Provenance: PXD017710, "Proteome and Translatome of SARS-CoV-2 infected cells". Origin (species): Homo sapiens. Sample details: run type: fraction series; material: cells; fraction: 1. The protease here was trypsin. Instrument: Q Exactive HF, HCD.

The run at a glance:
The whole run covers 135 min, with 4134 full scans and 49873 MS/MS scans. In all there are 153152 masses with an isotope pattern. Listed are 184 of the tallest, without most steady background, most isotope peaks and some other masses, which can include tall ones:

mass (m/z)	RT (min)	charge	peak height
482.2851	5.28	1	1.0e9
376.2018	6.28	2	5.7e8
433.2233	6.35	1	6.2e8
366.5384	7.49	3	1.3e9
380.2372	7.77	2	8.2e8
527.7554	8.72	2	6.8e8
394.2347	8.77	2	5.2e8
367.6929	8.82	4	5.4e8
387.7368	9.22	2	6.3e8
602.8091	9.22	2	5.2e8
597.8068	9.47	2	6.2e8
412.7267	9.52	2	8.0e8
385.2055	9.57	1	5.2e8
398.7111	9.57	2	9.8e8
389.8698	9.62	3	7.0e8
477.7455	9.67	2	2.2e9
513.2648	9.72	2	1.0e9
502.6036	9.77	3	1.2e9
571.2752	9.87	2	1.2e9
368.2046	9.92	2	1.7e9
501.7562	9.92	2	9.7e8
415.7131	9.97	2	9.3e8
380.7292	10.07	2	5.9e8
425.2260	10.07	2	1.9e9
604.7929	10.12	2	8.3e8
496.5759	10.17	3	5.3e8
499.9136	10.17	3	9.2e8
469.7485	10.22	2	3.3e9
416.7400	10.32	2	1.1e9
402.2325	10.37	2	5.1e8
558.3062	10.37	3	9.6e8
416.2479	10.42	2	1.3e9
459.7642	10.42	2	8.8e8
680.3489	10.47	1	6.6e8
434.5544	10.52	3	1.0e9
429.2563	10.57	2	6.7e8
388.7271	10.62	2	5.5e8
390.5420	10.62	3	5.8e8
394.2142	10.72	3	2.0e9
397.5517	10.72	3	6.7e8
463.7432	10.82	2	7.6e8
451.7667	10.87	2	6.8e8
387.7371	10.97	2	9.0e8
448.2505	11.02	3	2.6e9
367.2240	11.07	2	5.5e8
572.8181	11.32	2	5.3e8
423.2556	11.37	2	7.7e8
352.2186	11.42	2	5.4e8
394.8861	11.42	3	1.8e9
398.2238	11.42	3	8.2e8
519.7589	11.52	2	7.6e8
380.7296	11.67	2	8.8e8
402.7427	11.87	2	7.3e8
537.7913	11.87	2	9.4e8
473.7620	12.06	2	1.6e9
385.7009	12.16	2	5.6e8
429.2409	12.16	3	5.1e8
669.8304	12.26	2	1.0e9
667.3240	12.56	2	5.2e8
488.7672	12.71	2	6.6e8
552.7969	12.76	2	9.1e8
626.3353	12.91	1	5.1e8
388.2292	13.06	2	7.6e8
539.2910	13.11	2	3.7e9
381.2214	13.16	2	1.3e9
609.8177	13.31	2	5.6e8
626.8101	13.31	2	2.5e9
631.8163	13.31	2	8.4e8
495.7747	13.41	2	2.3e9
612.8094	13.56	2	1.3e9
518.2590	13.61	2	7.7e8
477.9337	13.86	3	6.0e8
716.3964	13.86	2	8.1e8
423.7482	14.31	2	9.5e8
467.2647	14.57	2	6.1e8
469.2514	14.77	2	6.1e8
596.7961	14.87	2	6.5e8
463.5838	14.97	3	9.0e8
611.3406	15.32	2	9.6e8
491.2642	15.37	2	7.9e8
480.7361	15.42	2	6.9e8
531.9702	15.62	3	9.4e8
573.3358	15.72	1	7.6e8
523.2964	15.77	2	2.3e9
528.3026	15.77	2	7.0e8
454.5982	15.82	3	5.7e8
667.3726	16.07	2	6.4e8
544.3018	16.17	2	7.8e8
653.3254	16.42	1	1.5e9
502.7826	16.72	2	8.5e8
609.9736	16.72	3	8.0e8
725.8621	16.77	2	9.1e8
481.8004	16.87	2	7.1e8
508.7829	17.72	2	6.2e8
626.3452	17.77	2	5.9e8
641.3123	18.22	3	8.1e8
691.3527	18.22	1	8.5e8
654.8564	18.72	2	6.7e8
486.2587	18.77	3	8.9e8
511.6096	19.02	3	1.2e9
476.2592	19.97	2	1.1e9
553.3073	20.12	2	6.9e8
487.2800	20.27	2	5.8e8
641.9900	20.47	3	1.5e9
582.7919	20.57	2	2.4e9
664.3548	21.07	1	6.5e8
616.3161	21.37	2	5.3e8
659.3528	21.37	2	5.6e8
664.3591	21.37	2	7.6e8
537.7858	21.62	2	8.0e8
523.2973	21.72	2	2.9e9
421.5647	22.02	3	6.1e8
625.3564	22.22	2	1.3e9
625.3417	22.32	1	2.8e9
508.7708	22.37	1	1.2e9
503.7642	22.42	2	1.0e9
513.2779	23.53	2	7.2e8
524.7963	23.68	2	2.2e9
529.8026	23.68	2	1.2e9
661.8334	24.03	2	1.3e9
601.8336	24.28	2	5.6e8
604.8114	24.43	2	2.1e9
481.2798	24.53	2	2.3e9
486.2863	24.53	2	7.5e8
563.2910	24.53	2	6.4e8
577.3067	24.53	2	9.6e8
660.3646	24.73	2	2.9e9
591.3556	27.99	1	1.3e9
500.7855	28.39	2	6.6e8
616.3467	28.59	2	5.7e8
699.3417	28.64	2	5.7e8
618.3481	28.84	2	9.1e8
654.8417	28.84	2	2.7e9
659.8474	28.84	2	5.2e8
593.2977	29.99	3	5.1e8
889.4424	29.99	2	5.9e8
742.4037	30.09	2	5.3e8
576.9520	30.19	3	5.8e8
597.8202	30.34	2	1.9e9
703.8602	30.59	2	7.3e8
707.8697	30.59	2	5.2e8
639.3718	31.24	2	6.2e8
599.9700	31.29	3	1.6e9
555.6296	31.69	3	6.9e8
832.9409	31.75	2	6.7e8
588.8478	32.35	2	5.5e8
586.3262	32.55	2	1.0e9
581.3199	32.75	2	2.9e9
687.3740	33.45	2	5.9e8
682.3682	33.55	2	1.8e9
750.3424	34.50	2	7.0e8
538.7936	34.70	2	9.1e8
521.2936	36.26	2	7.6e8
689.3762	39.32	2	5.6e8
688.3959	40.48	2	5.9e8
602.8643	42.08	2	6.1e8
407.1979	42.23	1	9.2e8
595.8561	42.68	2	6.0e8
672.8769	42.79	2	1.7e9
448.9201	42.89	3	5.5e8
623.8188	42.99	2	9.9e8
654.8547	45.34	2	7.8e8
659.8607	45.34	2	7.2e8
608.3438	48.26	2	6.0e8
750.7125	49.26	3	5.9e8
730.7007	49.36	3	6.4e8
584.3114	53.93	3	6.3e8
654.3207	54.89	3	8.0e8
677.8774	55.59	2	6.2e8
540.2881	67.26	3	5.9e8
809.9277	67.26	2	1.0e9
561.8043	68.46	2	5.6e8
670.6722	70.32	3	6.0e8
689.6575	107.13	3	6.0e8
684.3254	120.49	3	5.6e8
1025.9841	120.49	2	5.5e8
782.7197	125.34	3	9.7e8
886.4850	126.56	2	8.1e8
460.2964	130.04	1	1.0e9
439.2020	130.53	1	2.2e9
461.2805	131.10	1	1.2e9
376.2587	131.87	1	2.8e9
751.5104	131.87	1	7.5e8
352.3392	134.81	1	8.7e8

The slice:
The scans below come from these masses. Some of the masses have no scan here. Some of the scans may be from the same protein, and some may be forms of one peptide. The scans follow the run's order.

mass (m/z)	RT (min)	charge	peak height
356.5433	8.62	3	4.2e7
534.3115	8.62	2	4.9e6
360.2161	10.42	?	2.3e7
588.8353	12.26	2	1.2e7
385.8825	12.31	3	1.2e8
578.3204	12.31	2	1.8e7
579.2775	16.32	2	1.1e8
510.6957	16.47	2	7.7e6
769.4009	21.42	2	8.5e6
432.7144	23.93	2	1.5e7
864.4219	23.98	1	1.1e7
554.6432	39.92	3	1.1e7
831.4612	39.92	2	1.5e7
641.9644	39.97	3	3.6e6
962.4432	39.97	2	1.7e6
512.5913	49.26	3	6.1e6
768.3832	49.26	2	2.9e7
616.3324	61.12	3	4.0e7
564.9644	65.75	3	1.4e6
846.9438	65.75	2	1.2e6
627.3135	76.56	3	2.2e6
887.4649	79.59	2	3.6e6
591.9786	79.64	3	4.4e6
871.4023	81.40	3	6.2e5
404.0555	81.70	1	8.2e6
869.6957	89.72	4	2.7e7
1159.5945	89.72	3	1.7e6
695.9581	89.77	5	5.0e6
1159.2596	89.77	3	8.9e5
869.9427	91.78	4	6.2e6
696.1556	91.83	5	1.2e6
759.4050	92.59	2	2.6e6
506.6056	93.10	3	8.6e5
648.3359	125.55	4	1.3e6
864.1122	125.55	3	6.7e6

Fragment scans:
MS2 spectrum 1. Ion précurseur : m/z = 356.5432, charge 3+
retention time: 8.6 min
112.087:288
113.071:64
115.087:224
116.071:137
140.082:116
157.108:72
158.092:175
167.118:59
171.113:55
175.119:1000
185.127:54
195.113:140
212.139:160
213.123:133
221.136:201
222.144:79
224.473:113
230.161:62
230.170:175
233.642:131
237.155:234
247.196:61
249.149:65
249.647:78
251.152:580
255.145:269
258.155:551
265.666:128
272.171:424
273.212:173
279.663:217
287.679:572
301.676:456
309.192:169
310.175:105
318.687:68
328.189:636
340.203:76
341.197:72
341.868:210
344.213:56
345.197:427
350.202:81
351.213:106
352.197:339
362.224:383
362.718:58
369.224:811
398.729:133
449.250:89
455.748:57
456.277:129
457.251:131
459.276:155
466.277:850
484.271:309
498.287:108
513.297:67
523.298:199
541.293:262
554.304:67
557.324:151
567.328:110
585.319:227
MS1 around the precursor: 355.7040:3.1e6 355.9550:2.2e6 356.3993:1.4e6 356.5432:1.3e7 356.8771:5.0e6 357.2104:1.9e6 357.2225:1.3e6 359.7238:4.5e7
Leading candidate: (tmt)-DRTPPPR (confidence 0.99)
From: Putative ribosomal protein eS26-like (RPS26P11, Q5JNZ5) (or a close relative)
Peak annotations:
175.119 y1
272.171 y2
369.224 y3
466.277 y4
233.642 y4(2+)
567.328 y5
345.197 b1
251.152 b2(2+)
301.676 b3(2+)
350.202 b4(2+)
398.729 b5(2+)
157.108 y1-18
158.092 y1-17
255.145 y2-17
351.213 y3-18
352.197 y3-17
449.250 y4-17
484.271 b2-17
585.319 b3-17
341.197 b4-18(2+)
167.118 internal-PP-28
195.113 internal-PP
230.161 internal-RT-28
258.155 internal-RT
112.087 imm R-17
230.170 tag ion

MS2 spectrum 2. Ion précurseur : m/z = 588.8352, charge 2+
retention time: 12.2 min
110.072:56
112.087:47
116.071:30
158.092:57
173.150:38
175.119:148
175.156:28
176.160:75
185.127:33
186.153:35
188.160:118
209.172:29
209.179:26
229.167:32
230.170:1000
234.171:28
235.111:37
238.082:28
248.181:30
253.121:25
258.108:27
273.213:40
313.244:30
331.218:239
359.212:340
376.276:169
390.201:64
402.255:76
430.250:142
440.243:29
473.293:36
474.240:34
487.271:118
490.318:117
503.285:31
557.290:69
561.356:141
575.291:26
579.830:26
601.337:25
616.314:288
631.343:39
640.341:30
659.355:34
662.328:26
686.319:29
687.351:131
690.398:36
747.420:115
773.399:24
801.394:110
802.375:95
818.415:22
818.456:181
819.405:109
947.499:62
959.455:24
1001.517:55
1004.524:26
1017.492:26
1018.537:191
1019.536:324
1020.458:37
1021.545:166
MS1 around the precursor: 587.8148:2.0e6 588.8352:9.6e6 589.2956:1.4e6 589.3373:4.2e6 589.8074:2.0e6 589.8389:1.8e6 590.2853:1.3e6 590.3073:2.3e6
Leading candidate: (tmt)-EAGEANK(tmt) (confidence 0.99)
From: Nucleoprotein TPR (TPR, P12270)
Peak annotations:
376.276 y1
490.318 y2
561.356 y3
690.398 y4
747.420 y5
818.456 y6
359.212 b1
430.250 b2
487.271 b3
616.314 b4
687.351 b5
801.394 b6
473.293 y2-17
331.218 a1
402.255 a2
659.355 a5
773.399 a6
579.830 precursor-18(2+)
258.108 internal-AGE
230.170 tag ion

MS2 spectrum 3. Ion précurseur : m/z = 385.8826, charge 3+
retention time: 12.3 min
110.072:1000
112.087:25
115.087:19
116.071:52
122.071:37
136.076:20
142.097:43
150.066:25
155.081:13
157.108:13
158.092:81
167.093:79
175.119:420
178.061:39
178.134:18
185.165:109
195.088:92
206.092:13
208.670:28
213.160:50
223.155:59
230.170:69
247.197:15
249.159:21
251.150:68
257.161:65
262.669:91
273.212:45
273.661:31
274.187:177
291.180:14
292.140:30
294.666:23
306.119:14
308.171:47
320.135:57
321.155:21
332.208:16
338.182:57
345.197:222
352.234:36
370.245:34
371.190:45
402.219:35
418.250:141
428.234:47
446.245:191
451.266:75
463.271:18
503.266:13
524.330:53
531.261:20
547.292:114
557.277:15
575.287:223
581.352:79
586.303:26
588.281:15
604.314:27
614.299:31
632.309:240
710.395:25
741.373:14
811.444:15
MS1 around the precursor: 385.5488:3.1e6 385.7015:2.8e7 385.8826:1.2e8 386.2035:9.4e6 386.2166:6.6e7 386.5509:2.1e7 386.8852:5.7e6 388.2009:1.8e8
Leading candidate: (tmt)-DTEGHLVR (confidence 0.99)
From: Na(+)/H(+) exchange regulatory cofactor NHE-RF3 (PDZK1, Q5T2W1)
Peak annotations:
175.119 y1
274.187 y2
524.330 y4
262.669 y4(2+)
581.352 y5
291.180 y5(2+)
710.395 y6
811.444 y7
345.197 b1
446.245 b2
575.287 b3
632.309 b4
157.108 y1-18
158.092 y1-17
257.161 y2-17
370.245 y3-17
428.234 b2-18
557.277 b3-18
614.299 b4-18
418.250 a2
547.292 a3
604.314 a4
167.093 internal-GH-28
185.165 internal-LV-28
195.088 internal-GH
213.160 internal-LV
223.155 internal-HL-28
251.150 internal-HL
308.171 internal-GHL
110.072 imm H
112.087 imm R-17
230.170 tag ion

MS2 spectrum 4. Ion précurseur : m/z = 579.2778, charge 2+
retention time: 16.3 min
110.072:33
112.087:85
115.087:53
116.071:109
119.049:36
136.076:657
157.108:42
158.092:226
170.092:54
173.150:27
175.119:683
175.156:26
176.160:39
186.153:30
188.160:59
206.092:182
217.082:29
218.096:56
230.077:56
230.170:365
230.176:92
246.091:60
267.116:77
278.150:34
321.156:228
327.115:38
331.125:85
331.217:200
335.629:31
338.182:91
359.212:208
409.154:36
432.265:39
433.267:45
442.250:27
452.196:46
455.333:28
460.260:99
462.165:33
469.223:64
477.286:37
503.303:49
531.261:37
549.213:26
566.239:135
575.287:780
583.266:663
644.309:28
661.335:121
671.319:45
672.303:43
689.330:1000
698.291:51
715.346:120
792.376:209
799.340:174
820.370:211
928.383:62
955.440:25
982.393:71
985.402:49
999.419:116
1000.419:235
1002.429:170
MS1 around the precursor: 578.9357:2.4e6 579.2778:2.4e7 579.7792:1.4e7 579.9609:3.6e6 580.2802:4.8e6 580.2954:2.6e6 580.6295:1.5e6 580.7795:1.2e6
Leading candidate: (tmt)-ETDNMYR (confidence 0.99)
From: Na(+)/H(+) exchange regulatory cofactor NHE-RF3 (PDZK1, Q5T2W1) (or a close relative)
Peak annotations:
175.119 y1
338.182 y2
469.223 y3
583.266 y4
698.291 y5
799.340 y6
359.212 b1
460.260 b2
575.287 b3
689.330 b4
820.370 b5
157.108 y1-18
158.092 y1-17
321.156 y2-17
452.196 y3-17
566.239 y4-17
442.250 b2-18
671.319 b4-18
672.303 b4-17
331.217 a1
432.265 a2
661.335 a4
792.376 a5
217.082 internal-TD
218.096 internal-NM-28
230.077 internal-DN
246.091 internal-NM
331.125 internal-TDN
409.154 internal-NMY
462.165 internal-TDNM
112.087 imm R-17
136.076 imm Y
230.170 tag ion

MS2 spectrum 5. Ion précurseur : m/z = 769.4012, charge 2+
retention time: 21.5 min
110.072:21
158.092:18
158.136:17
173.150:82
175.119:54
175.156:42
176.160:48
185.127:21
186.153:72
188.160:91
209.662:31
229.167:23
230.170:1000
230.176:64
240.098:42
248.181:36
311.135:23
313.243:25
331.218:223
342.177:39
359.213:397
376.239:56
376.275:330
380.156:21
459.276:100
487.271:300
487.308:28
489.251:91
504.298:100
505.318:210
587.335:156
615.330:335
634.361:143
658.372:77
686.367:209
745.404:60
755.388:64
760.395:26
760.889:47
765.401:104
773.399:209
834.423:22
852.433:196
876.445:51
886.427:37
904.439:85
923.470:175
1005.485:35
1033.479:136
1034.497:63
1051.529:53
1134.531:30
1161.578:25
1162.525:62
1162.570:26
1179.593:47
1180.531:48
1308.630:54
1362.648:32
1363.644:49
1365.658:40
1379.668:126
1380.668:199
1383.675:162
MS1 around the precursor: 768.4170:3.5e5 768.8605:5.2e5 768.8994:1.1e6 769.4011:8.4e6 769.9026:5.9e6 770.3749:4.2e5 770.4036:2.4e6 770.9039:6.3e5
Leading candidate: (tmt)-EQQASMEEK(tmt) (confidence 0.99)
From: Nucleoprotein TPR (TPR, P12270)
Peak annotations:
376.275 y1
505.318 y2
634.361 y3
765.401 y4
852.433 y5
923.470 y6
1051.529 y7
1179.593 y8
359.213 b1
487.271 b2
615.330 b3
686.367 b4
773.399 b5
904.439 b6
1033.479 b7
1162.525 b8
487.308 y2-18
834.423 y5-18
1034.497 y7-17
1161.578 y8-18
1162.570 y8-17
755.388 b5-18
886.427 b6-18
331.218 a1
459.276 a2
587.335 a3
658.372 a4
745.404 a5
876.445 a6
1005.485 a7
1134.531 a8
760.395 precursor-18(2+)
760.889 precursor-17(2+)
230.170 tag ion

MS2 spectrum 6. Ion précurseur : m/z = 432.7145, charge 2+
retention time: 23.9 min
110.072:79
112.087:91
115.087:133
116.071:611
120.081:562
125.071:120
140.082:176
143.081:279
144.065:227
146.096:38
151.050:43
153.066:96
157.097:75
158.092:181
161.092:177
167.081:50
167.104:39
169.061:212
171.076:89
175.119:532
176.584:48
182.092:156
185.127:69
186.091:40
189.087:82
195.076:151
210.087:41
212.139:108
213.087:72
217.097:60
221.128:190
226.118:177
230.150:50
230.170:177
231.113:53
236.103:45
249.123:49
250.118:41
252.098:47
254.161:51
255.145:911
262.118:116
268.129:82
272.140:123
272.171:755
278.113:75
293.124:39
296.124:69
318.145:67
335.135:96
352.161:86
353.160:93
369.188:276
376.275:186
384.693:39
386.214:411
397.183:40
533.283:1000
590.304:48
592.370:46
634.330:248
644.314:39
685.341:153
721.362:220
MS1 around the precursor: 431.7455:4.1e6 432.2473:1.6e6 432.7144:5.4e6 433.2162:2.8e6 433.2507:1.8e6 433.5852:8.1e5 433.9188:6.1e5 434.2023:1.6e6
Leading candidate: (ac)-TSTFNPR (confidence 0.99)
From: Na(+)/H(+) exchange regulatory cofactor NHE-RF3 (PDZK1, Q5T2W1)
Peak annotations:
175.119 y1
272.171 y2
386.214 y3
533.283 y4
634.330 y5
721.362 y6
144.065 b1
158.092 y1-17
254.161 y2-18
255.145 y2-17
369.188 y3-17
213.087 b2-18
116.071 a1
161.092 internal-ST-28
171.076 internal-ST-18
189.087 internal-ST
221.128 internal-TF-28
231.113 internal-TF-18
249.123 internal-TF
262.118 internal-FN
112.087 imm R-17
120.081 imm F

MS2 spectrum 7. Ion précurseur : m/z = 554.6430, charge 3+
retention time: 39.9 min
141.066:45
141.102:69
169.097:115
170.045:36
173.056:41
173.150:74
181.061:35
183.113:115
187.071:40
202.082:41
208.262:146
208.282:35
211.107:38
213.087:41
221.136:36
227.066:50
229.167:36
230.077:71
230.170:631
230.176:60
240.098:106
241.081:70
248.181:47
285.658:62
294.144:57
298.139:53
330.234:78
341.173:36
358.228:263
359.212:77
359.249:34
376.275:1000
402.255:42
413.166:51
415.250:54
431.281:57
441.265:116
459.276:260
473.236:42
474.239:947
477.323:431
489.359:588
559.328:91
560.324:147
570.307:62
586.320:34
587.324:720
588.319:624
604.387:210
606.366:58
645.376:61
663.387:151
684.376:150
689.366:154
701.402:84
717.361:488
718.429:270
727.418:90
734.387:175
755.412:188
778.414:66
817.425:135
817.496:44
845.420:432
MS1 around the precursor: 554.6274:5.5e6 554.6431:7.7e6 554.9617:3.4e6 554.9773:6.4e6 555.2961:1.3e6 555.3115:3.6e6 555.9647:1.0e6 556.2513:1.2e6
Leading candidate: (tmt)-QTEEQVNDLK(tmt) (confidence 0.99)
From: Nucleoprotein TPR (TPR, P12270)
Peak annotations:
376.275 y1
489.359 y2
604.387 y3
718.429 y4
817.496 y5
358.228 b1
459.276 b2
588.319 b3
717.361 b4
845.420 b5
359.249 y1-17
701.402 y4-17
441.265 b2-18
570.307 b3-18
330.234 a1
431.281 a2
560.324 a3
689.366 a4
817.425 a5
202.082 internal-ND-28
230.077 internal-ND
230.170 tag ion

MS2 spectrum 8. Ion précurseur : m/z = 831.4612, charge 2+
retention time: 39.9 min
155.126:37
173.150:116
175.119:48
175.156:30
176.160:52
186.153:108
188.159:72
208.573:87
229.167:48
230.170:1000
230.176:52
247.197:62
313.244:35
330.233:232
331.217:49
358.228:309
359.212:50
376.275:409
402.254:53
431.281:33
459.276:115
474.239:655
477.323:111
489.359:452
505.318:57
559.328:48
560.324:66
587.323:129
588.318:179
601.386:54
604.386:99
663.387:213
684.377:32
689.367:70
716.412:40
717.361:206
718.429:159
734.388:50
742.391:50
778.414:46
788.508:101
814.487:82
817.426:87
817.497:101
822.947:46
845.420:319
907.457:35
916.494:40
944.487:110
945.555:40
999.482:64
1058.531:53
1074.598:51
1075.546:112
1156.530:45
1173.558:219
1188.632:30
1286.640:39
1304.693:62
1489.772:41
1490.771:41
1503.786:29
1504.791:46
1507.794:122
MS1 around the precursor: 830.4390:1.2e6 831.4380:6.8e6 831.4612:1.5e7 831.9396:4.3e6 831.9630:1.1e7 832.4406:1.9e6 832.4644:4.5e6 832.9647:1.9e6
Same neutral mass as scan 7, at another charge and at about the same time. Shared peaks include that scan's b3, b4, b5, y1, y2, y3, y4 and y5.
Leading candidate: (tmt)-QTEEQVNDLK(tmt) (confidence 0.99)
From: Nucleoprotein TPR (TPR, P12270)
Peak annotations:
376.275 y1
489.359 y2
604.386 y3
718.429 y4
817.497 y5
945.555 y6
1074.598 y7
1304.693 y9
358.228 b1
459.276 b2
588.318 b3
717.361 b4
845.420 b5
944.487 b6
1058.531 b7
1173.558 b8
1286.640 b9
1156.530 b8-17
330.233 a1
431.281 a2
560.324 a3
689.367 a4
817.426 a5
916.494 a6
822.947 precursor-17(2+)
230.170 tag ion

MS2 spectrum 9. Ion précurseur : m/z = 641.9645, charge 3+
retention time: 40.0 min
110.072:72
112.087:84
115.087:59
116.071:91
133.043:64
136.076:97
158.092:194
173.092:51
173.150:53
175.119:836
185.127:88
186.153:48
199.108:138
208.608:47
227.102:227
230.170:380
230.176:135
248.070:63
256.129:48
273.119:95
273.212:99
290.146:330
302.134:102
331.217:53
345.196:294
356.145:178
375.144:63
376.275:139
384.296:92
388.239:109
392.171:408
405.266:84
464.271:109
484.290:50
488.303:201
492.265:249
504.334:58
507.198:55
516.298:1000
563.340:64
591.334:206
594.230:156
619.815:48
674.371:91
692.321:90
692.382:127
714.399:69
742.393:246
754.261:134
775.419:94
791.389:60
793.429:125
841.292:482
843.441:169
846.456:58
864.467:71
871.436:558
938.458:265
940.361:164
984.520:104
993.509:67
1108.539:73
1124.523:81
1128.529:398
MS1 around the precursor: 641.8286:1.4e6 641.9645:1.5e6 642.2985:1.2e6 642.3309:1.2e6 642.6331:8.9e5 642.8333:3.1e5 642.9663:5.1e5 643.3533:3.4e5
Leading candidate: (tmt)-TGQPEELVSC(cam)SDC(cam)GR (confidence 0.99)
From: Zinc finger protein ubi-d4 (DPF2, Q92785)
Peak annotations:
175.119 y1
392.171 y3
507.198 y4
594.230 y5
754.261 y6
841.292 y7
940.361 y8
331.217 b1
388.239 b2
516.298 b3
742.393 b5
871.436 b6
984.520 b7
158.092 y1-17
375.144 y3-17
488.303 a3
714.399 a5
843.441 a6
199.108 internal-PE-28
227.102 internal-PE
248.070 internal-SC(cam)
356.145 internal-PEE
112.087 imm R-17
133.043 imm C(cam)
230.170 tag ion
Another precursor seems to contribute: (tmt)-DFVTTAEDR [z=2] - y2 290.146, b2 492.265, b3 591.334, y6 692.321, b4 692.382, y7 791.389, b5 793.429, b6 864.467, y8 938.458, b7 993.509, b8 1108.539

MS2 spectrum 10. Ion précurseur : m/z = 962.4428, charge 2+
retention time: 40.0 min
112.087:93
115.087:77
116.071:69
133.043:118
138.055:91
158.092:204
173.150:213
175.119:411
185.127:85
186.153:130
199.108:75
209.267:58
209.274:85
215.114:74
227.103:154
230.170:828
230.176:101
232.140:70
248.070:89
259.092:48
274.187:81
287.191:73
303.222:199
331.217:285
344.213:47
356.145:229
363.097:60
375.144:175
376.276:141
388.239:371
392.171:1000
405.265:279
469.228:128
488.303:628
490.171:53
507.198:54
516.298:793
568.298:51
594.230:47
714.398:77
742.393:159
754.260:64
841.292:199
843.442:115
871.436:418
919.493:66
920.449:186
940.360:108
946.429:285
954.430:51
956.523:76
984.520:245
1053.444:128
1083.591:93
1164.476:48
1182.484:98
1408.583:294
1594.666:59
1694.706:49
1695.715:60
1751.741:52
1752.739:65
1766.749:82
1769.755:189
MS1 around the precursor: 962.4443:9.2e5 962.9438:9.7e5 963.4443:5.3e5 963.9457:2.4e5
The same neutral mass as scan 9, at another charge and at about the same time. Recurring here: scan 9's b7, y1, y3, y4, y5, y6, y7 and y8.
Leading candidate: (tmt)-TGQPEELVSC(cam)SDC(cam)GR (confidence 0.99)
From: Zinc finger protein ubi-d4 (DPF2, Q92785)
Peak annotations:
175.119 y1
232.140 y2
392.171 y3
507.198 y4
594.230 y5
754.260 y6
841.292 y7
940.360 y8
1053.444 y9
1182.484 y10
1408.583 y12
331.217 b1
388.239 b2
516.298 b3
742.393 b5
871.436 b6
984.520 b7
1083.591 b8
158.092 y1-17
215.114 y2-17
375.144 y3-17
490.171 y4-17
1164.476 y10-18
303.222 a1
488.303 a3
714.398 a5
843.442 a6
956.523 a7
199.108 internal-PE-28
227.103 internal-PE
248.070 internal-SC(cam)
259.092 internal-EE
356.145 internal-PEE
363.097 internal-C(cam)SD
469.228 internal-PEEL
568.298 internal-PEELV
112.087 imm R-17
133.043 imm C(cam)
230.170 tag ion

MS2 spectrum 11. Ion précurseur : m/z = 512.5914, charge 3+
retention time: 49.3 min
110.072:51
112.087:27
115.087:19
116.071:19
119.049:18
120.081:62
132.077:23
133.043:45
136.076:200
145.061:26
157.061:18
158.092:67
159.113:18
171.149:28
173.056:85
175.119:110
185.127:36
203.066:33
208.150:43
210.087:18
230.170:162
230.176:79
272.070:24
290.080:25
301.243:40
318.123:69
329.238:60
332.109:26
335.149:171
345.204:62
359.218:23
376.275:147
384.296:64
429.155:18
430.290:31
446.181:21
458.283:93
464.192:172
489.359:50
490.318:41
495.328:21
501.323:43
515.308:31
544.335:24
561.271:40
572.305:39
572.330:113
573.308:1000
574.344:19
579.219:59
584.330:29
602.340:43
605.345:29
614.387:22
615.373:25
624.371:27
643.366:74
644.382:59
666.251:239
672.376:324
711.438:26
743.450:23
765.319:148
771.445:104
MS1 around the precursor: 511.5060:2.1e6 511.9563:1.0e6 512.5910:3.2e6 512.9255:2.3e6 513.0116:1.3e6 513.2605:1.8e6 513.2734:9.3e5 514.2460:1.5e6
Leading candidate: (tmt)-VEDVVVSDEC(cam)R (confidence 0.99)
From: Glucosamine 6-phosphate N-acetyltransferase (GNPNAT1, Q96EK6)
Peak annotations:
175.119 y1
335.149 y2
464.192 y3
579.219 y4
666.251 y5
765.319 y6
329.238 b1
458.283 b2
573.308 b3
672.376 b4
771.445 b5
158.092 y1-17
318.123 y2-17
446.181 y3-18
301.243 a1
430.290 a2
644.382 a4
743.450 a5
203.066 internal-SD
272.070 internal-EC(cam)-18
290.080 internal-EC(cam)
332.109 internal-SDE
112.087 imm R-17
133.043 imm C(cam)
230.170 tag ion

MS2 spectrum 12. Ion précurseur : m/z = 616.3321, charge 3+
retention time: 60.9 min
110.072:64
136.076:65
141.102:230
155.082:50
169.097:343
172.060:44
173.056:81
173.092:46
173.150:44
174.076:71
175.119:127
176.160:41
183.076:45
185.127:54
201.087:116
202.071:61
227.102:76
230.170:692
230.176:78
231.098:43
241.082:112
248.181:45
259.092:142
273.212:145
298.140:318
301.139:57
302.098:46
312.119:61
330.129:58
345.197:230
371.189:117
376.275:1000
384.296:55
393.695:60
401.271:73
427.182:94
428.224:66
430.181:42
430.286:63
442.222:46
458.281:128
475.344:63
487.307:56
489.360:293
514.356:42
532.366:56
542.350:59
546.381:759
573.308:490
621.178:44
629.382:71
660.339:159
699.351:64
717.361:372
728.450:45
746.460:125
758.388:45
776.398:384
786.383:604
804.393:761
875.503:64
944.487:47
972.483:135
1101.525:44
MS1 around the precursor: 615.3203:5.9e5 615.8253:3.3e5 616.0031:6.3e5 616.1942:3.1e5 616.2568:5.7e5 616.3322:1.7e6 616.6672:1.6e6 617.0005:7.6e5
Leading candidate: (tmt)-DIDSGSPAEEAGLK(tmt) (confidence 0.99)
From: Na(+)/H(+) exchange regulatory cofactor NHE-RF3 (PDZK1, Q5T2W1) (or a close relative)
Peak annotations:
376.275 y1
489.360 y2
546.381 y3
746.460 y5
875.503 y6
345.197 b1
458.281 b2
573.308 b3
660.339 b4
717.361 b5
804.393 b6
972.483 b8
1101.525 b9
728.450 y5-18
699.351 b5-18
786.383 b6-18
430.286 a2
776.398 a6
944.487 a8
141.102 internal-PA-28
169.097 internal-PA
173.092 internal-AE-28
183.076 internal-AE-18
201.087 internal-AE
231.098 internal-EE-28
241.082 internal-EE-18
259.092 internal-EE
298.140 internal-PAE
312.119 internal-AEE-18
330.129 internal-AEE
371.189 internal-EAGL
427.182 internal-PAEE
230.170 tag ion

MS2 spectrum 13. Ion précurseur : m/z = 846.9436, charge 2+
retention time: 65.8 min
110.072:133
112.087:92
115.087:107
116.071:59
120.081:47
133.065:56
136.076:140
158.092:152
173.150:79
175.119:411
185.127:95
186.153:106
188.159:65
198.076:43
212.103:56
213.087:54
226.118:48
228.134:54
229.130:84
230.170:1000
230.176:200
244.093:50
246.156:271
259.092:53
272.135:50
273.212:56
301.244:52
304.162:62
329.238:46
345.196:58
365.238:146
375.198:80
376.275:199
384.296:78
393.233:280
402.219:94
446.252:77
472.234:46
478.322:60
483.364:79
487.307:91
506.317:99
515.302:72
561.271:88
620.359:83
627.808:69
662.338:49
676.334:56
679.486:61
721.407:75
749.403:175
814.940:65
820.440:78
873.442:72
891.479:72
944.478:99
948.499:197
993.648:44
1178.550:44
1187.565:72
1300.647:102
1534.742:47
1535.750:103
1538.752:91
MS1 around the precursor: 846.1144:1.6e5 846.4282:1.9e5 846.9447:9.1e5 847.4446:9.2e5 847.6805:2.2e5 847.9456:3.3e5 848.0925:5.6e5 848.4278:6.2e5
Leading candidate: (tmt)-YLNEAAGVAAEEAR (confidence 0.99)
From: 5'-3' exoribonuclease 1 (XRN1, Q8IZH2)
Peak annotations:
175.119 y1
246.156 y2
375.198 y3
873.442 y9
944.478 y10
1187.565 y12
1300.647 y13
393.233 b1
506.317 b2
620.359 b3
749.403 b4
820.440 b5
891.479 b6
948.499 b7
158.092 y1-17
229.130 y2-17
365.238 a1
478.322 a2
721.407 a4
228.134 internal-AGV
112.087 imm R-17
136.076 imm Y
230.170 tag ion

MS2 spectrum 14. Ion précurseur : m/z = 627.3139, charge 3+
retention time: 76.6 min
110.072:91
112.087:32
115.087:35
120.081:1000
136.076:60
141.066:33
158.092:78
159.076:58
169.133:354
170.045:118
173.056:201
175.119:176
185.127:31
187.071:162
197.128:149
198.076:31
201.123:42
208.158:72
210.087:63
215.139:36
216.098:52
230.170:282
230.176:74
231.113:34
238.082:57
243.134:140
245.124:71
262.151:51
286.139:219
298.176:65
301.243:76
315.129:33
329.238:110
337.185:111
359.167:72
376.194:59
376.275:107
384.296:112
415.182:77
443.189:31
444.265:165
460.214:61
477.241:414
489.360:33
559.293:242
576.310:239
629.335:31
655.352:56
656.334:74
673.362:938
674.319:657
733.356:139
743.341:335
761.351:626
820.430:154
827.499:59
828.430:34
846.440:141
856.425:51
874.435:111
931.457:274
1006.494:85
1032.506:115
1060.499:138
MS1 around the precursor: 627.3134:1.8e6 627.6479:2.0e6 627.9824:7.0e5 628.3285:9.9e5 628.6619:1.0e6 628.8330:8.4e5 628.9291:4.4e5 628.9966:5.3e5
Leading candidate: (tmt)-VDDDSLGEFPVTNSR (confidence 0.99)
From: Zinc finger protein ubi-d4 (DPF2, Q92785)
Peak annotations:
175.119 y1
262.151 y2
376.194 y3
477.241 y4
576.310 y5
673.362 y6
337.185 y6(2+)
820.430 y7
1006.494 y9
329.238 b1
444.265 b2
559.293 b3
674.319 b4
761.351 b5
874.435 b6
931.457 b7
1060.499 b8
158.092 y1-17
245.124 y2-17
359.167 y3-17
460.214 y4-17
655.352 y6-18
656.334 y6-17
743.341 b5-18
856.425 b6-18
301.243 a1
733.356 a5
846.440 a6
1032.506 a8
159.076 internal-GE-28
169.133 internal-PV-28
187.071 internal-GE
197.128 internal-PV
201.123 internal-SL
216.098 internal-TN
298.176 internal-PVT
112.087 imm R-17
120.081 imm F
230.170 tag ion

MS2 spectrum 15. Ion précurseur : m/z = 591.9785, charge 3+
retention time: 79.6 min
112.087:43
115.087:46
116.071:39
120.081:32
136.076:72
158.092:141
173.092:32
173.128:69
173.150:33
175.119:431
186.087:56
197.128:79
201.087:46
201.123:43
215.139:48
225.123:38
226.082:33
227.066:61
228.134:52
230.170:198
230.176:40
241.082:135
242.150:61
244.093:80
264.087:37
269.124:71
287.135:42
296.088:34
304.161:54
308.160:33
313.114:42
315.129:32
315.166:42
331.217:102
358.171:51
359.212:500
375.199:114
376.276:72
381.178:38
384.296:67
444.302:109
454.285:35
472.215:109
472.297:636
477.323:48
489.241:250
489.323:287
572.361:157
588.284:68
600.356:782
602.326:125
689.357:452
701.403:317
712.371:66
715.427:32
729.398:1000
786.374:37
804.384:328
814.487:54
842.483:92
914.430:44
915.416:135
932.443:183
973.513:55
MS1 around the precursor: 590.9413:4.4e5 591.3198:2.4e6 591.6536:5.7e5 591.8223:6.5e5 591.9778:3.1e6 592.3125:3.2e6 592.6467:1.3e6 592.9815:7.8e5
Leading candidate: (tmt)-ELQELQDSLNAER (confidence 0.99)
From: Nucleoprotein TPR (TPR, P12270)
Peak annotations:
175.119 y1
304.161 y2
375.199 y3
489.241 y4
602.326 y5
689.357 y6
804.384 y7
932.443 y8
359.212 b1
472.297 b2
600.356 b3
729.398 b4
842.483 b5
158.092 y1-17
287.135 y2-17
358.171 y3-17
472.215 y4-17
786.374 y7-18
914.430 y8-18
915.416 y8-17
454.285 b2-18
712.371 b4-17
331.217 a1
444.302 a2
572.361 a3
701.403 a4
814.487 a5
173.092 internal-AE-28
173.128 internal-SL-28
186.087 internal-NA
201.087 internal-AE
201.123 internal-SL
228.134 internal-LN
242.150 internal-LQ
244.093 internal-QD
315.129 internal-NAE
315.166 internal-SLN
112.087 imm R-17
230.170 tag ion

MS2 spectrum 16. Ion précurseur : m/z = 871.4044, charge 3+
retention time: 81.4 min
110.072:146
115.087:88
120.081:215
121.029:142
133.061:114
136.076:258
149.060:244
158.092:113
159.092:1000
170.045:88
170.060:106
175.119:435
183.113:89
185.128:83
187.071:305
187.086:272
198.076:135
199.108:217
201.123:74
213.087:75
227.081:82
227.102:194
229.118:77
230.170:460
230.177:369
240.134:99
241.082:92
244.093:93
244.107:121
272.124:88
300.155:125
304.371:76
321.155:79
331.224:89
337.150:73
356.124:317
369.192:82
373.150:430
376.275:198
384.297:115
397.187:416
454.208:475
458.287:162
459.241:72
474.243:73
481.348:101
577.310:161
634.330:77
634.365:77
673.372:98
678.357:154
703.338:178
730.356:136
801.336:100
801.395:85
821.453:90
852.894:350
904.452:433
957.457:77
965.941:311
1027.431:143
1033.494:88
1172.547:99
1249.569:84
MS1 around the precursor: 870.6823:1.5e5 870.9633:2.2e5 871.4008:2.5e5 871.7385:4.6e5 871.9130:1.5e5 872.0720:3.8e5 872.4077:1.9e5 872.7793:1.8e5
Leading candidate: no peptide assigned

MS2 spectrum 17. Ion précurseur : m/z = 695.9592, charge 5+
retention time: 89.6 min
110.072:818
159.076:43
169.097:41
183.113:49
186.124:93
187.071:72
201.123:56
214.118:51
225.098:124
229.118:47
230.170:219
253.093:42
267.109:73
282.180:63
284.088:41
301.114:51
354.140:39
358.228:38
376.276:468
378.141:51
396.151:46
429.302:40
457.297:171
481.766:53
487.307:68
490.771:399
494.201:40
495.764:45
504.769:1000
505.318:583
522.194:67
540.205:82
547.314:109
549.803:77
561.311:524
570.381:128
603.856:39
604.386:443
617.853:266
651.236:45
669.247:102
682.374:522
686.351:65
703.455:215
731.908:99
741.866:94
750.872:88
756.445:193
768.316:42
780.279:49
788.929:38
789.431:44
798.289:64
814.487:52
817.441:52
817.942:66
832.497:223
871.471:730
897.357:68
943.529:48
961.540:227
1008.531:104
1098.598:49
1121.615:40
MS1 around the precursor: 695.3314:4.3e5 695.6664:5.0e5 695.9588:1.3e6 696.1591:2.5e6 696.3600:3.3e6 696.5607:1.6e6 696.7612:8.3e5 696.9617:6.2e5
Leading candidate: (tmt)-AGVLADDHLIEVNGENVEDASHEEVVEK(tmt) (confidence 0.99)
From: Na(+)/H(+) exchange regulatory cofactor NHE-RF3 (PDZK1, Q5T2W1) (or a close relative)
Peak annotations:
376.276 y1
505.318 y2
604.386 y3
703.455 y4
832.497 y5
961.540 y6
1098.598 y7
549.803 y7(2+)
686.351 y10(2+)
750.872 y11(2+)
358.228 b2
457.297 b3
570.381 b4
756.445 b6
871.471 b7
1008.531 b8
504.769 b8(2+)
1121.615 b9
561.311 b9(2+)
617.853 b10(2+)
682.374 b11(2+)
731.908 b12(2+)
788.929 b13(2+)
817.441 b14(2+)
487.307 y2-18
814.487 y5-18
943.529 y6-18
741.866 y11-18(2+)
495.764 b8-18(2+)
429.302 a3
159.076 internal-AS
186.124 internal-VN-28
187.071 internal-AD
201.123 internal-EV-28
214.118 internal-VN
225.098 internal-SH
229.118 internal-EV
253.093 internal-DH
267.109 internal-HE
301.114 internal-NGE
354.140 internal-SHE
378.141 internal-HEE-18
396.151 internal-HEE
110.072 imm H
230.170 tag ion
789.431 b13(2+) iso1
817.942 b14(2+) iso1

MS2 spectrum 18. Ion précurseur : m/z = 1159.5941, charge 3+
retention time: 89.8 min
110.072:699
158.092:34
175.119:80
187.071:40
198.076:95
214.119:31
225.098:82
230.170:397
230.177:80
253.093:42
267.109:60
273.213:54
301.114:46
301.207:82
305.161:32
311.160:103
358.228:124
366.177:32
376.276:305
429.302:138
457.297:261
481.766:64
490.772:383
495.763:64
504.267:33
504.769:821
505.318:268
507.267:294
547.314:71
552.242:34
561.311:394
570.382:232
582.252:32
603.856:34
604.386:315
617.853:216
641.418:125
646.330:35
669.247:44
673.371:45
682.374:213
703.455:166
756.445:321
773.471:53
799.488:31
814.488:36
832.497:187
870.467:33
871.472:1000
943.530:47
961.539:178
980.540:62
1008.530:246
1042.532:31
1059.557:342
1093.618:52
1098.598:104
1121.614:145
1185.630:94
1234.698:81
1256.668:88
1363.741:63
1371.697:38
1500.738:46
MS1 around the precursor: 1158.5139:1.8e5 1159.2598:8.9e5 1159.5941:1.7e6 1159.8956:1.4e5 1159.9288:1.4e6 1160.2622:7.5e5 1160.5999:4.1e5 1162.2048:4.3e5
Leading candidate: (tmt)-AGVLADDHLIEVNGENVEDASHEEVVEK(tmt) at M+1 (confidence 0.95)
From: Na(+)/H(+) exchange regulatory cofactor NHE-RF3 (PDZK1, Q5T2W1) (or a close relative)
Peak annotations:
376.276 y1
505.318 y2
604.386 y3
703.455 y4
832.497 y5
961.539 y6
1098.598 y7
1185.630 y8
1256.668 y9
1371.697 y10
1500.738 y11
301.207 b1
358.228 b2
457.297 b3
570.382 b4
641.418 b5
756.445 b6
871.472 b7
1008.530 b8
504.769 b8(2+)
1121.614 b9
561.311 b9(2+)
1234.698 b10
617.853 b10(2+)
1363.741 b11
682.374 b11(2+)
814.488 y5-18
943.530 y6-18
495.763 b8-18(2+)
673.371 b11-18(2+)
273.213 a1
429.302 a3
980.540 a8
1093.618 a9
187.071 internal-AD
214.119 internal-VN
225.098 internal-SH
253.093 internal-DH
267.109 internal-HE
301.114 internal-NGE
366.177 internal-DHL
110.072 imm H
230.170 tag ion

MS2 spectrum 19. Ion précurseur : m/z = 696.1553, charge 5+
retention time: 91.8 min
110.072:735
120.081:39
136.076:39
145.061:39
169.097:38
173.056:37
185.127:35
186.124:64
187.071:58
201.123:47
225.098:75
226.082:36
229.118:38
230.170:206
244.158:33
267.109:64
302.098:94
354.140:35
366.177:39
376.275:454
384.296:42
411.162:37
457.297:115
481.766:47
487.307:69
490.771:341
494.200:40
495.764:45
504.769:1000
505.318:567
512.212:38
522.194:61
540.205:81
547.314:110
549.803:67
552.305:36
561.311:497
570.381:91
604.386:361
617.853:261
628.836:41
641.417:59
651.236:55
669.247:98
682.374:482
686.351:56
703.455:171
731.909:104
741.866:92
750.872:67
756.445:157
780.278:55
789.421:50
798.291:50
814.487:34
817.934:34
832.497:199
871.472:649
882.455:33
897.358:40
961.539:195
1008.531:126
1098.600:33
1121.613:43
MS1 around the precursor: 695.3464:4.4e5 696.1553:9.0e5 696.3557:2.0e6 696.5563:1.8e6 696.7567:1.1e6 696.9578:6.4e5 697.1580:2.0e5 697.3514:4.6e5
Relative to scan 17, this peptide measures about 0.98 Da heavier. Recurring here: scan 17's y3, y4, y5, y6, y7, y7(2+), y10(2+) and y11(2+). Shifted by that mass, divided by the ion's charge: that scan's b13(2+) to 789.421, b14(2+) to 817.934.
Leading candidate: (tmt)-AGVLADDHLIEVN(deam)GENVEDASHEEVVEK(tmt) (confidence 0.90)
From: Na(+)/H(+) exchange regulatory cofactor NHE-RF3 (PDZK1, Q5T2W1) (or a close relative)
Peak annotations:
376.275 y1
505.318 y2
604.386 y3
703.455 y4
832.497 y5
961.539 y6
1098.600 y7
549.803 y7(2+)
628.836 y9(2+)
686.351 y10(2+)
750.872 y11(2+)
457.297 b3
570.381 b4
641.417 b5
756.445 b6
871.472 b7
1008.531 b8
504.769 b8(2+)
1121.613 b9
561.311 b9(2+)
617.853 b10(2+)
682.374 b11(2+)
731.909 b12(2+)
789.421 b13(2+)
817.934 b14(2+)
882.455 b15(2+)
487.307 y2-18
244.158 y2-18(2+)
814.487 y5-18
741.866 y11-18(2+)
495.764 b8-18(2+)
552.305 b9-18(2+)
145.061 internal-N(deam)G-28
173.056 internal-N(deam)G
185.127 internal-LA
187.071 internal-AD
201.123 internal-EV-28
225.098 internal-SH
229.118 internal-EV
267.109 internal-HE
302.098 internal-ADD
354.140 internal-SHE
366.177 internal-DHL
411.162 internal-DASH
110.072 imm H
230.170 tag ion

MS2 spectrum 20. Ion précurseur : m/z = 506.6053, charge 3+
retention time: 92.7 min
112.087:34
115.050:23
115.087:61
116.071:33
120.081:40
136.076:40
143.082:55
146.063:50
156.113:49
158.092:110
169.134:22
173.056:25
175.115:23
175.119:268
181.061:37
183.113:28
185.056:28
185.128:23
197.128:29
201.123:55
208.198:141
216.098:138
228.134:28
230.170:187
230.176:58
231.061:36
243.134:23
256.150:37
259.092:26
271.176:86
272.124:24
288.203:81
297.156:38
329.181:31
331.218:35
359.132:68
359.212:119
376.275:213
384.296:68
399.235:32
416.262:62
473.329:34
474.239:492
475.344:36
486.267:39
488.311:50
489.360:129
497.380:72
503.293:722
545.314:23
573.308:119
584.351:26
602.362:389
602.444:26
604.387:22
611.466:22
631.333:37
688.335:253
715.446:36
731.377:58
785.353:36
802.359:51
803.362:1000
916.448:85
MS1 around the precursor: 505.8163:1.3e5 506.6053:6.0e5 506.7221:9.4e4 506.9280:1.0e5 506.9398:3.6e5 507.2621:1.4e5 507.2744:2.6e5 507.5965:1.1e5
Leading candidate: (tmt)-EDVDDLVSQLR (confidence 0.99)
From: Nucleoprotein TPR (TPR, P12270)
Peak annotations:
175.119 y1
288.203 y2
416.262 y3
503.293 y4
602.362 y5
715.446 y6
359.212 b1
474.239 b2
573.308 b3
688.335 b4
803.362 b5
916.448 b6
158.092 y1-17
271.176 y2-17
399.235 y3-17
486.267 y4-17
584.351 y5-18
785.353 b5-18
331.218 a1
545.314 a3
216.098 internal-SQ
231.061 internal-DD
329.181 internal-SQL
112.087 imm R-17
230.170 tag ion

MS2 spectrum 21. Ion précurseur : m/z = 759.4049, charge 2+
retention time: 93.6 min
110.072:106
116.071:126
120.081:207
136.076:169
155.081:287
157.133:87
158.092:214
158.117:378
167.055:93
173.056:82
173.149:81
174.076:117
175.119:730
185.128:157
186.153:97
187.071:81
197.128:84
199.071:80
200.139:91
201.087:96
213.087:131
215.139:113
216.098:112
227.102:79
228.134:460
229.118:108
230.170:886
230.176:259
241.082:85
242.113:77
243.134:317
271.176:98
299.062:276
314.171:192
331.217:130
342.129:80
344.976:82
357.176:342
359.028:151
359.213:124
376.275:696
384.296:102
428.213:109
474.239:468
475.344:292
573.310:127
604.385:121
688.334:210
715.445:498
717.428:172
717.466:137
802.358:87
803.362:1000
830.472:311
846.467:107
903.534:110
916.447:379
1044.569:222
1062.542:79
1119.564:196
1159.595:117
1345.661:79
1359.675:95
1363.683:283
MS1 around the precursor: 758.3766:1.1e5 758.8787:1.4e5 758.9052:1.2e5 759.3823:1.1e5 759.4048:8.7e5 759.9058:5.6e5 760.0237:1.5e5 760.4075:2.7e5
The same neutral mass as scan 20, at another charge. The peaks in common include scan 20's b1, b2, b3, b4, b5, b6, y1 and y6.
Leading candidate: (tmt)-EDVDDLVSQLR (confidence 0.99)
From: Nucleoprotein TPR (TPR, P12270)
Peak annotations:
175.119 y1
715.445 y6
830.472 y7
1044.569 y9
1159.595 y10
359.213 b1
474.239 b2
573.310 b3
688.334 b4
803.362 b5
916.447 b6
158.092 y1-17
271.176 y2-17
331.217 a1
230.170 tag ion

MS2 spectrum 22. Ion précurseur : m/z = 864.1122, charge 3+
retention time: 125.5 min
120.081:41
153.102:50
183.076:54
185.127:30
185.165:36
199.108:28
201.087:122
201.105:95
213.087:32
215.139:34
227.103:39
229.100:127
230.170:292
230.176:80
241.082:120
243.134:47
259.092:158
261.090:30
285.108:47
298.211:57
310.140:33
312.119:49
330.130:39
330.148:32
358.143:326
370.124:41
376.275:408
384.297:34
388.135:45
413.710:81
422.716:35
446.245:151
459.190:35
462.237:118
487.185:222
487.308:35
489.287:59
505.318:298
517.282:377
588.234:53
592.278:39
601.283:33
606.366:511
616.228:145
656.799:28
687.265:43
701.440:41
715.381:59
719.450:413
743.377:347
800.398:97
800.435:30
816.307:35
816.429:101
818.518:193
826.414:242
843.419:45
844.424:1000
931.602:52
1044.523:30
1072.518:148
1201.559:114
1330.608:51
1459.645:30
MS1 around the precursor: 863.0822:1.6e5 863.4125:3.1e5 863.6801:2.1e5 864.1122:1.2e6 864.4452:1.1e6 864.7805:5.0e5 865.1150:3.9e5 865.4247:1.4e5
Leading candidate: (tmt)-SEAPETPMEEEAELVLTEK(tmt) (confidence 0.99)
From: RRP12-like protein (RRP12, Q5JTH9)
Peak annotations:
376.275 y1
505.318 y2
606.366 y3
719.450 y4
818.518 y5
931.602 y6
446.245 b2
517.282 b3
743.377 b5
844.424 b6
1072.518 b8
1201.559 b9
1330.608 b10
1459.645 b11
487.308 y2-18
701.440 y4-18
816.429 y12-18(2+)
826.414 b6-18
489.287 a3
715.381 a5
1044.523 a8
183.076 internal-EA-18
199.108 internal-TP
201.087 internal-EA
201.105 internal-PM-28
215.139 internal-LT
227.103 internal-PE
229.100 internal-PM
241.082 internal-EE-18
243.134 internal-EL
259.092 internal-EE
261.090 internal-ME
312.119 internal-EEA-18
330.130 internal-EEA
330.148 internal-TPM
358.143 internal-PME
370.124 internal-EEE-18
388.135 internal-EEE
459.190 internal-ETPM
487.185 internal-PMEE
616.228 internal-PMEEE
687.265 internal-PMEEEA
230.170 tag ion

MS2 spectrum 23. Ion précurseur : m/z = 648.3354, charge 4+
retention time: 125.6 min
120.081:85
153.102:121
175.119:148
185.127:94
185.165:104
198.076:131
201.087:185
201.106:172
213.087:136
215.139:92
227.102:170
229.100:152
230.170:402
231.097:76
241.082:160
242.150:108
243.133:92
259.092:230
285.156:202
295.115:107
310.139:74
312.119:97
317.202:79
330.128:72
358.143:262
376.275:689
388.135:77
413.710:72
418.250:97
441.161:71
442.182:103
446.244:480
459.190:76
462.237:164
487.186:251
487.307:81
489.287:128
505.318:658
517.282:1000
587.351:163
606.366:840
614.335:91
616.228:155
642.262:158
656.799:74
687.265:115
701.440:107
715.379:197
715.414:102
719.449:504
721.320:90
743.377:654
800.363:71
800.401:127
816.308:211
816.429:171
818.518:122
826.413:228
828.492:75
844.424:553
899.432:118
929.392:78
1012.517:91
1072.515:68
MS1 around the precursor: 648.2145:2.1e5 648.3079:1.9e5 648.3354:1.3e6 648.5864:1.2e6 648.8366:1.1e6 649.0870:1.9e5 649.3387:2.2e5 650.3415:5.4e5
Same neutral mass as scan 22, at another charge and at about the same time. Recurring here: scan 22's b5, b6, b8, y1, y2, y3, y4 and y5.
Leading candidate: (tmt)-SEAPETPMEEEAELVLTEK(tmt) (confidence 0.99)
From: RRP12-like protein (RRP12, Q5JTH9)
Peak annotations:
376.275 y1
505.318 y2
606.366 y3
719.449 y4
818.518 y5
317.202 b1
446.244 b2
517.282 b3
614.335 b4
743.377 b5
844.424 b6
1072.515 b8
487.307 y2-18
701.440 y4-18
816.429 y12-18(2+)
826.413 b6-18
418.250 a2
489.287 a3
715.379 a5
201.087 internal-EA
201.106 internal-PM-28
213.087 internal-ET-18
215.139 internal-LT
227.102 internal-PE
229.100 internal-PM
231.097 internal-ET
241.082 internal-EE-18
243.133 internal-EL
259.092 internal-EE
312.119 internal-EEA-18
330.128 internal-EEA
358.143 internal-PME
388.135 internal-EEE
459.190 internal-ETPM
487.186 internal-PMEE
616.228 internal-PMEEE
687.265 internal-PMEEEA
230.170 tag ion

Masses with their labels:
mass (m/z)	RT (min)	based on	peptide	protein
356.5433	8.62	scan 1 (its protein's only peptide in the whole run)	(tmt)-DRTPPPR	RPS26P11 (or a close relative) (rests on one peptide)
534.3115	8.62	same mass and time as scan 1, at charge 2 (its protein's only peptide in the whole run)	(tmt)-DRTPPPR	RPS26P11 (or a close relative) (rests on one peptide)
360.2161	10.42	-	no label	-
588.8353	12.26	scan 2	(tmt)-EAGEANK(tmt)	TPR
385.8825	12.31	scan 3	(tmt)-DTEGHLVR	PDZK1
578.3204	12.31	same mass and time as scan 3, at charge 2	(tmt)-DTEGHLVR	PDZK1
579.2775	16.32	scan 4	(tmt)-ETDNMYR	PDZK1 (or a close relative)
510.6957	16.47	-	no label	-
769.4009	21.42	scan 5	(tmt)-EQQASMEEK(tmt)	TPR
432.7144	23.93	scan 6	(ac)-TSTFNPR	PDZK1
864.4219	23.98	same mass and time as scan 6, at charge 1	(ac)-TSTFNPR	PDZK1
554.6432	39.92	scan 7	(tmt)-QTEEQVNDLK(tmt)	TPR
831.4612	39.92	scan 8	(tmt)-QTEEQVNDLK(tmt)	TPR
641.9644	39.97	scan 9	(tmt)-TGQPEELVSC(cam)SDC(cam)GR	DPF2
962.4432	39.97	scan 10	(tmt)-TGQPEELVSC(cam)SDC(cam)GR	DPF2
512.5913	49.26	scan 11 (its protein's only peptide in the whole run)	(tmt)-VEDVVVSDEC(cam)R	GNPNAT1 (rests on one peptide)
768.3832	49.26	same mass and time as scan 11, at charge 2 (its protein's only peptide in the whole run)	(tmt)-VEDVVVSDEC(cam)R	GNPNAT1 (rests on one peptide)
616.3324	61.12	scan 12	(tmt)-DIDSGSPAEEAGLK(tmt)	PDZK1 (or a close relative)
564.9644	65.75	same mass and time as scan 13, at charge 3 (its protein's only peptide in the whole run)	(tmt)-YLNEAAGVAAEEAR	XRN1 (rests on one peptide)
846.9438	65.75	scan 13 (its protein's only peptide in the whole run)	(tmt)-YLNEAAGVAAEEAR	XRN1 (rests on one peptide)
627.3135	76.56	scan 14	(tmt)-VDDDSLGEFPVTNSR	DPF2
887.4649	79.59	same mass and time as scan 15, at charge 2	(tmt)-ELQELQDSLNAER	TPR
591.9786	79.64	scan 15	(tmt)-ELQELQDSLNAER	TPR
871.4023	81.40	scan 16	no label	-
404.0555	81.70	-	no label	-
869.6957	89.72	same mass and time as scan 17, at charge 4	(tmt)-AGVLADDHLIEVNGENVEDASHEEVVEK(tmt)	PDZK1 (or a close relative)
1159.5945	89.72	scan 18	(tmt)-AGVLADDHLIEVNGENVEDASHEEVVEK(tmt) at M+1	PDZK1 (or a close relative)
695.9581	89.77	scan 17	(tmt)-AGVLADDHLIEVNGENVEDASHEEVVEK(tmt)	PDZK1 (or a close relative)
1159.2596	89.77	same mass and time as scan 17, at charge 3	(tmt)-AGVLADDHLIEVNGENVEDASHEEVVEK(tmt)	PDZK1 (or a close relative)
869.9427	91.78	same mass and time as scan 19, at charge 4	(tmt)-AGVLADDHLIEVN(deam)GENVEDASHEEVVEK(tmt)	PDZK1 (or a close relative)
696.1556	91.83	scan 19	(tmt)-AGVLADDHLIEVN(deam)GENVEDASHEEVVEK(tmt)	PDZK1 (or a close relative)
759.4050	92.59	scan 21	(tmt)-EDVDDLVSQLR	TPR
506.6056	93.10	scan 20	(tmt)-EDVDDLVSQLR	TPR
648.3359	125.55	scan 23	(tmt)-SEAPETPMEEEAELVLTEK(tmt)	RRP12
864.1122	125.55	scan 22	(tmt)-SEAPETPMEEEAELVLTEK(tmt)	RRP12

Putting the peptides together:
- Scans 2, 5, 7, 8, 15, 20 and 21: 5 peptides of Nucleoprotein TPR (TPR, P12270). These scans cover residues 266-274, 316-322, 932-952 and 1234-1246 of its 2363 residues.
- Scans 3, 4, 6, 12, 17, 18 and 19: 5 peptides of Na(+)/H(+) exchange regulatory cofactor NHE-RF3 (PDZK1, Q5T2W1). These scans cover residues 2-8, 29-36, 172-199, 270-283 and 323-329 of its 519 residues. 3 of the peptides could also come from a close relative.
- Scans 9, 10 and 14: 2 peptides of Zinc finger protein ubi-d4 (DPF2, Q92785). These scans cover residues 138-152 and 286-300 of its 391 residues.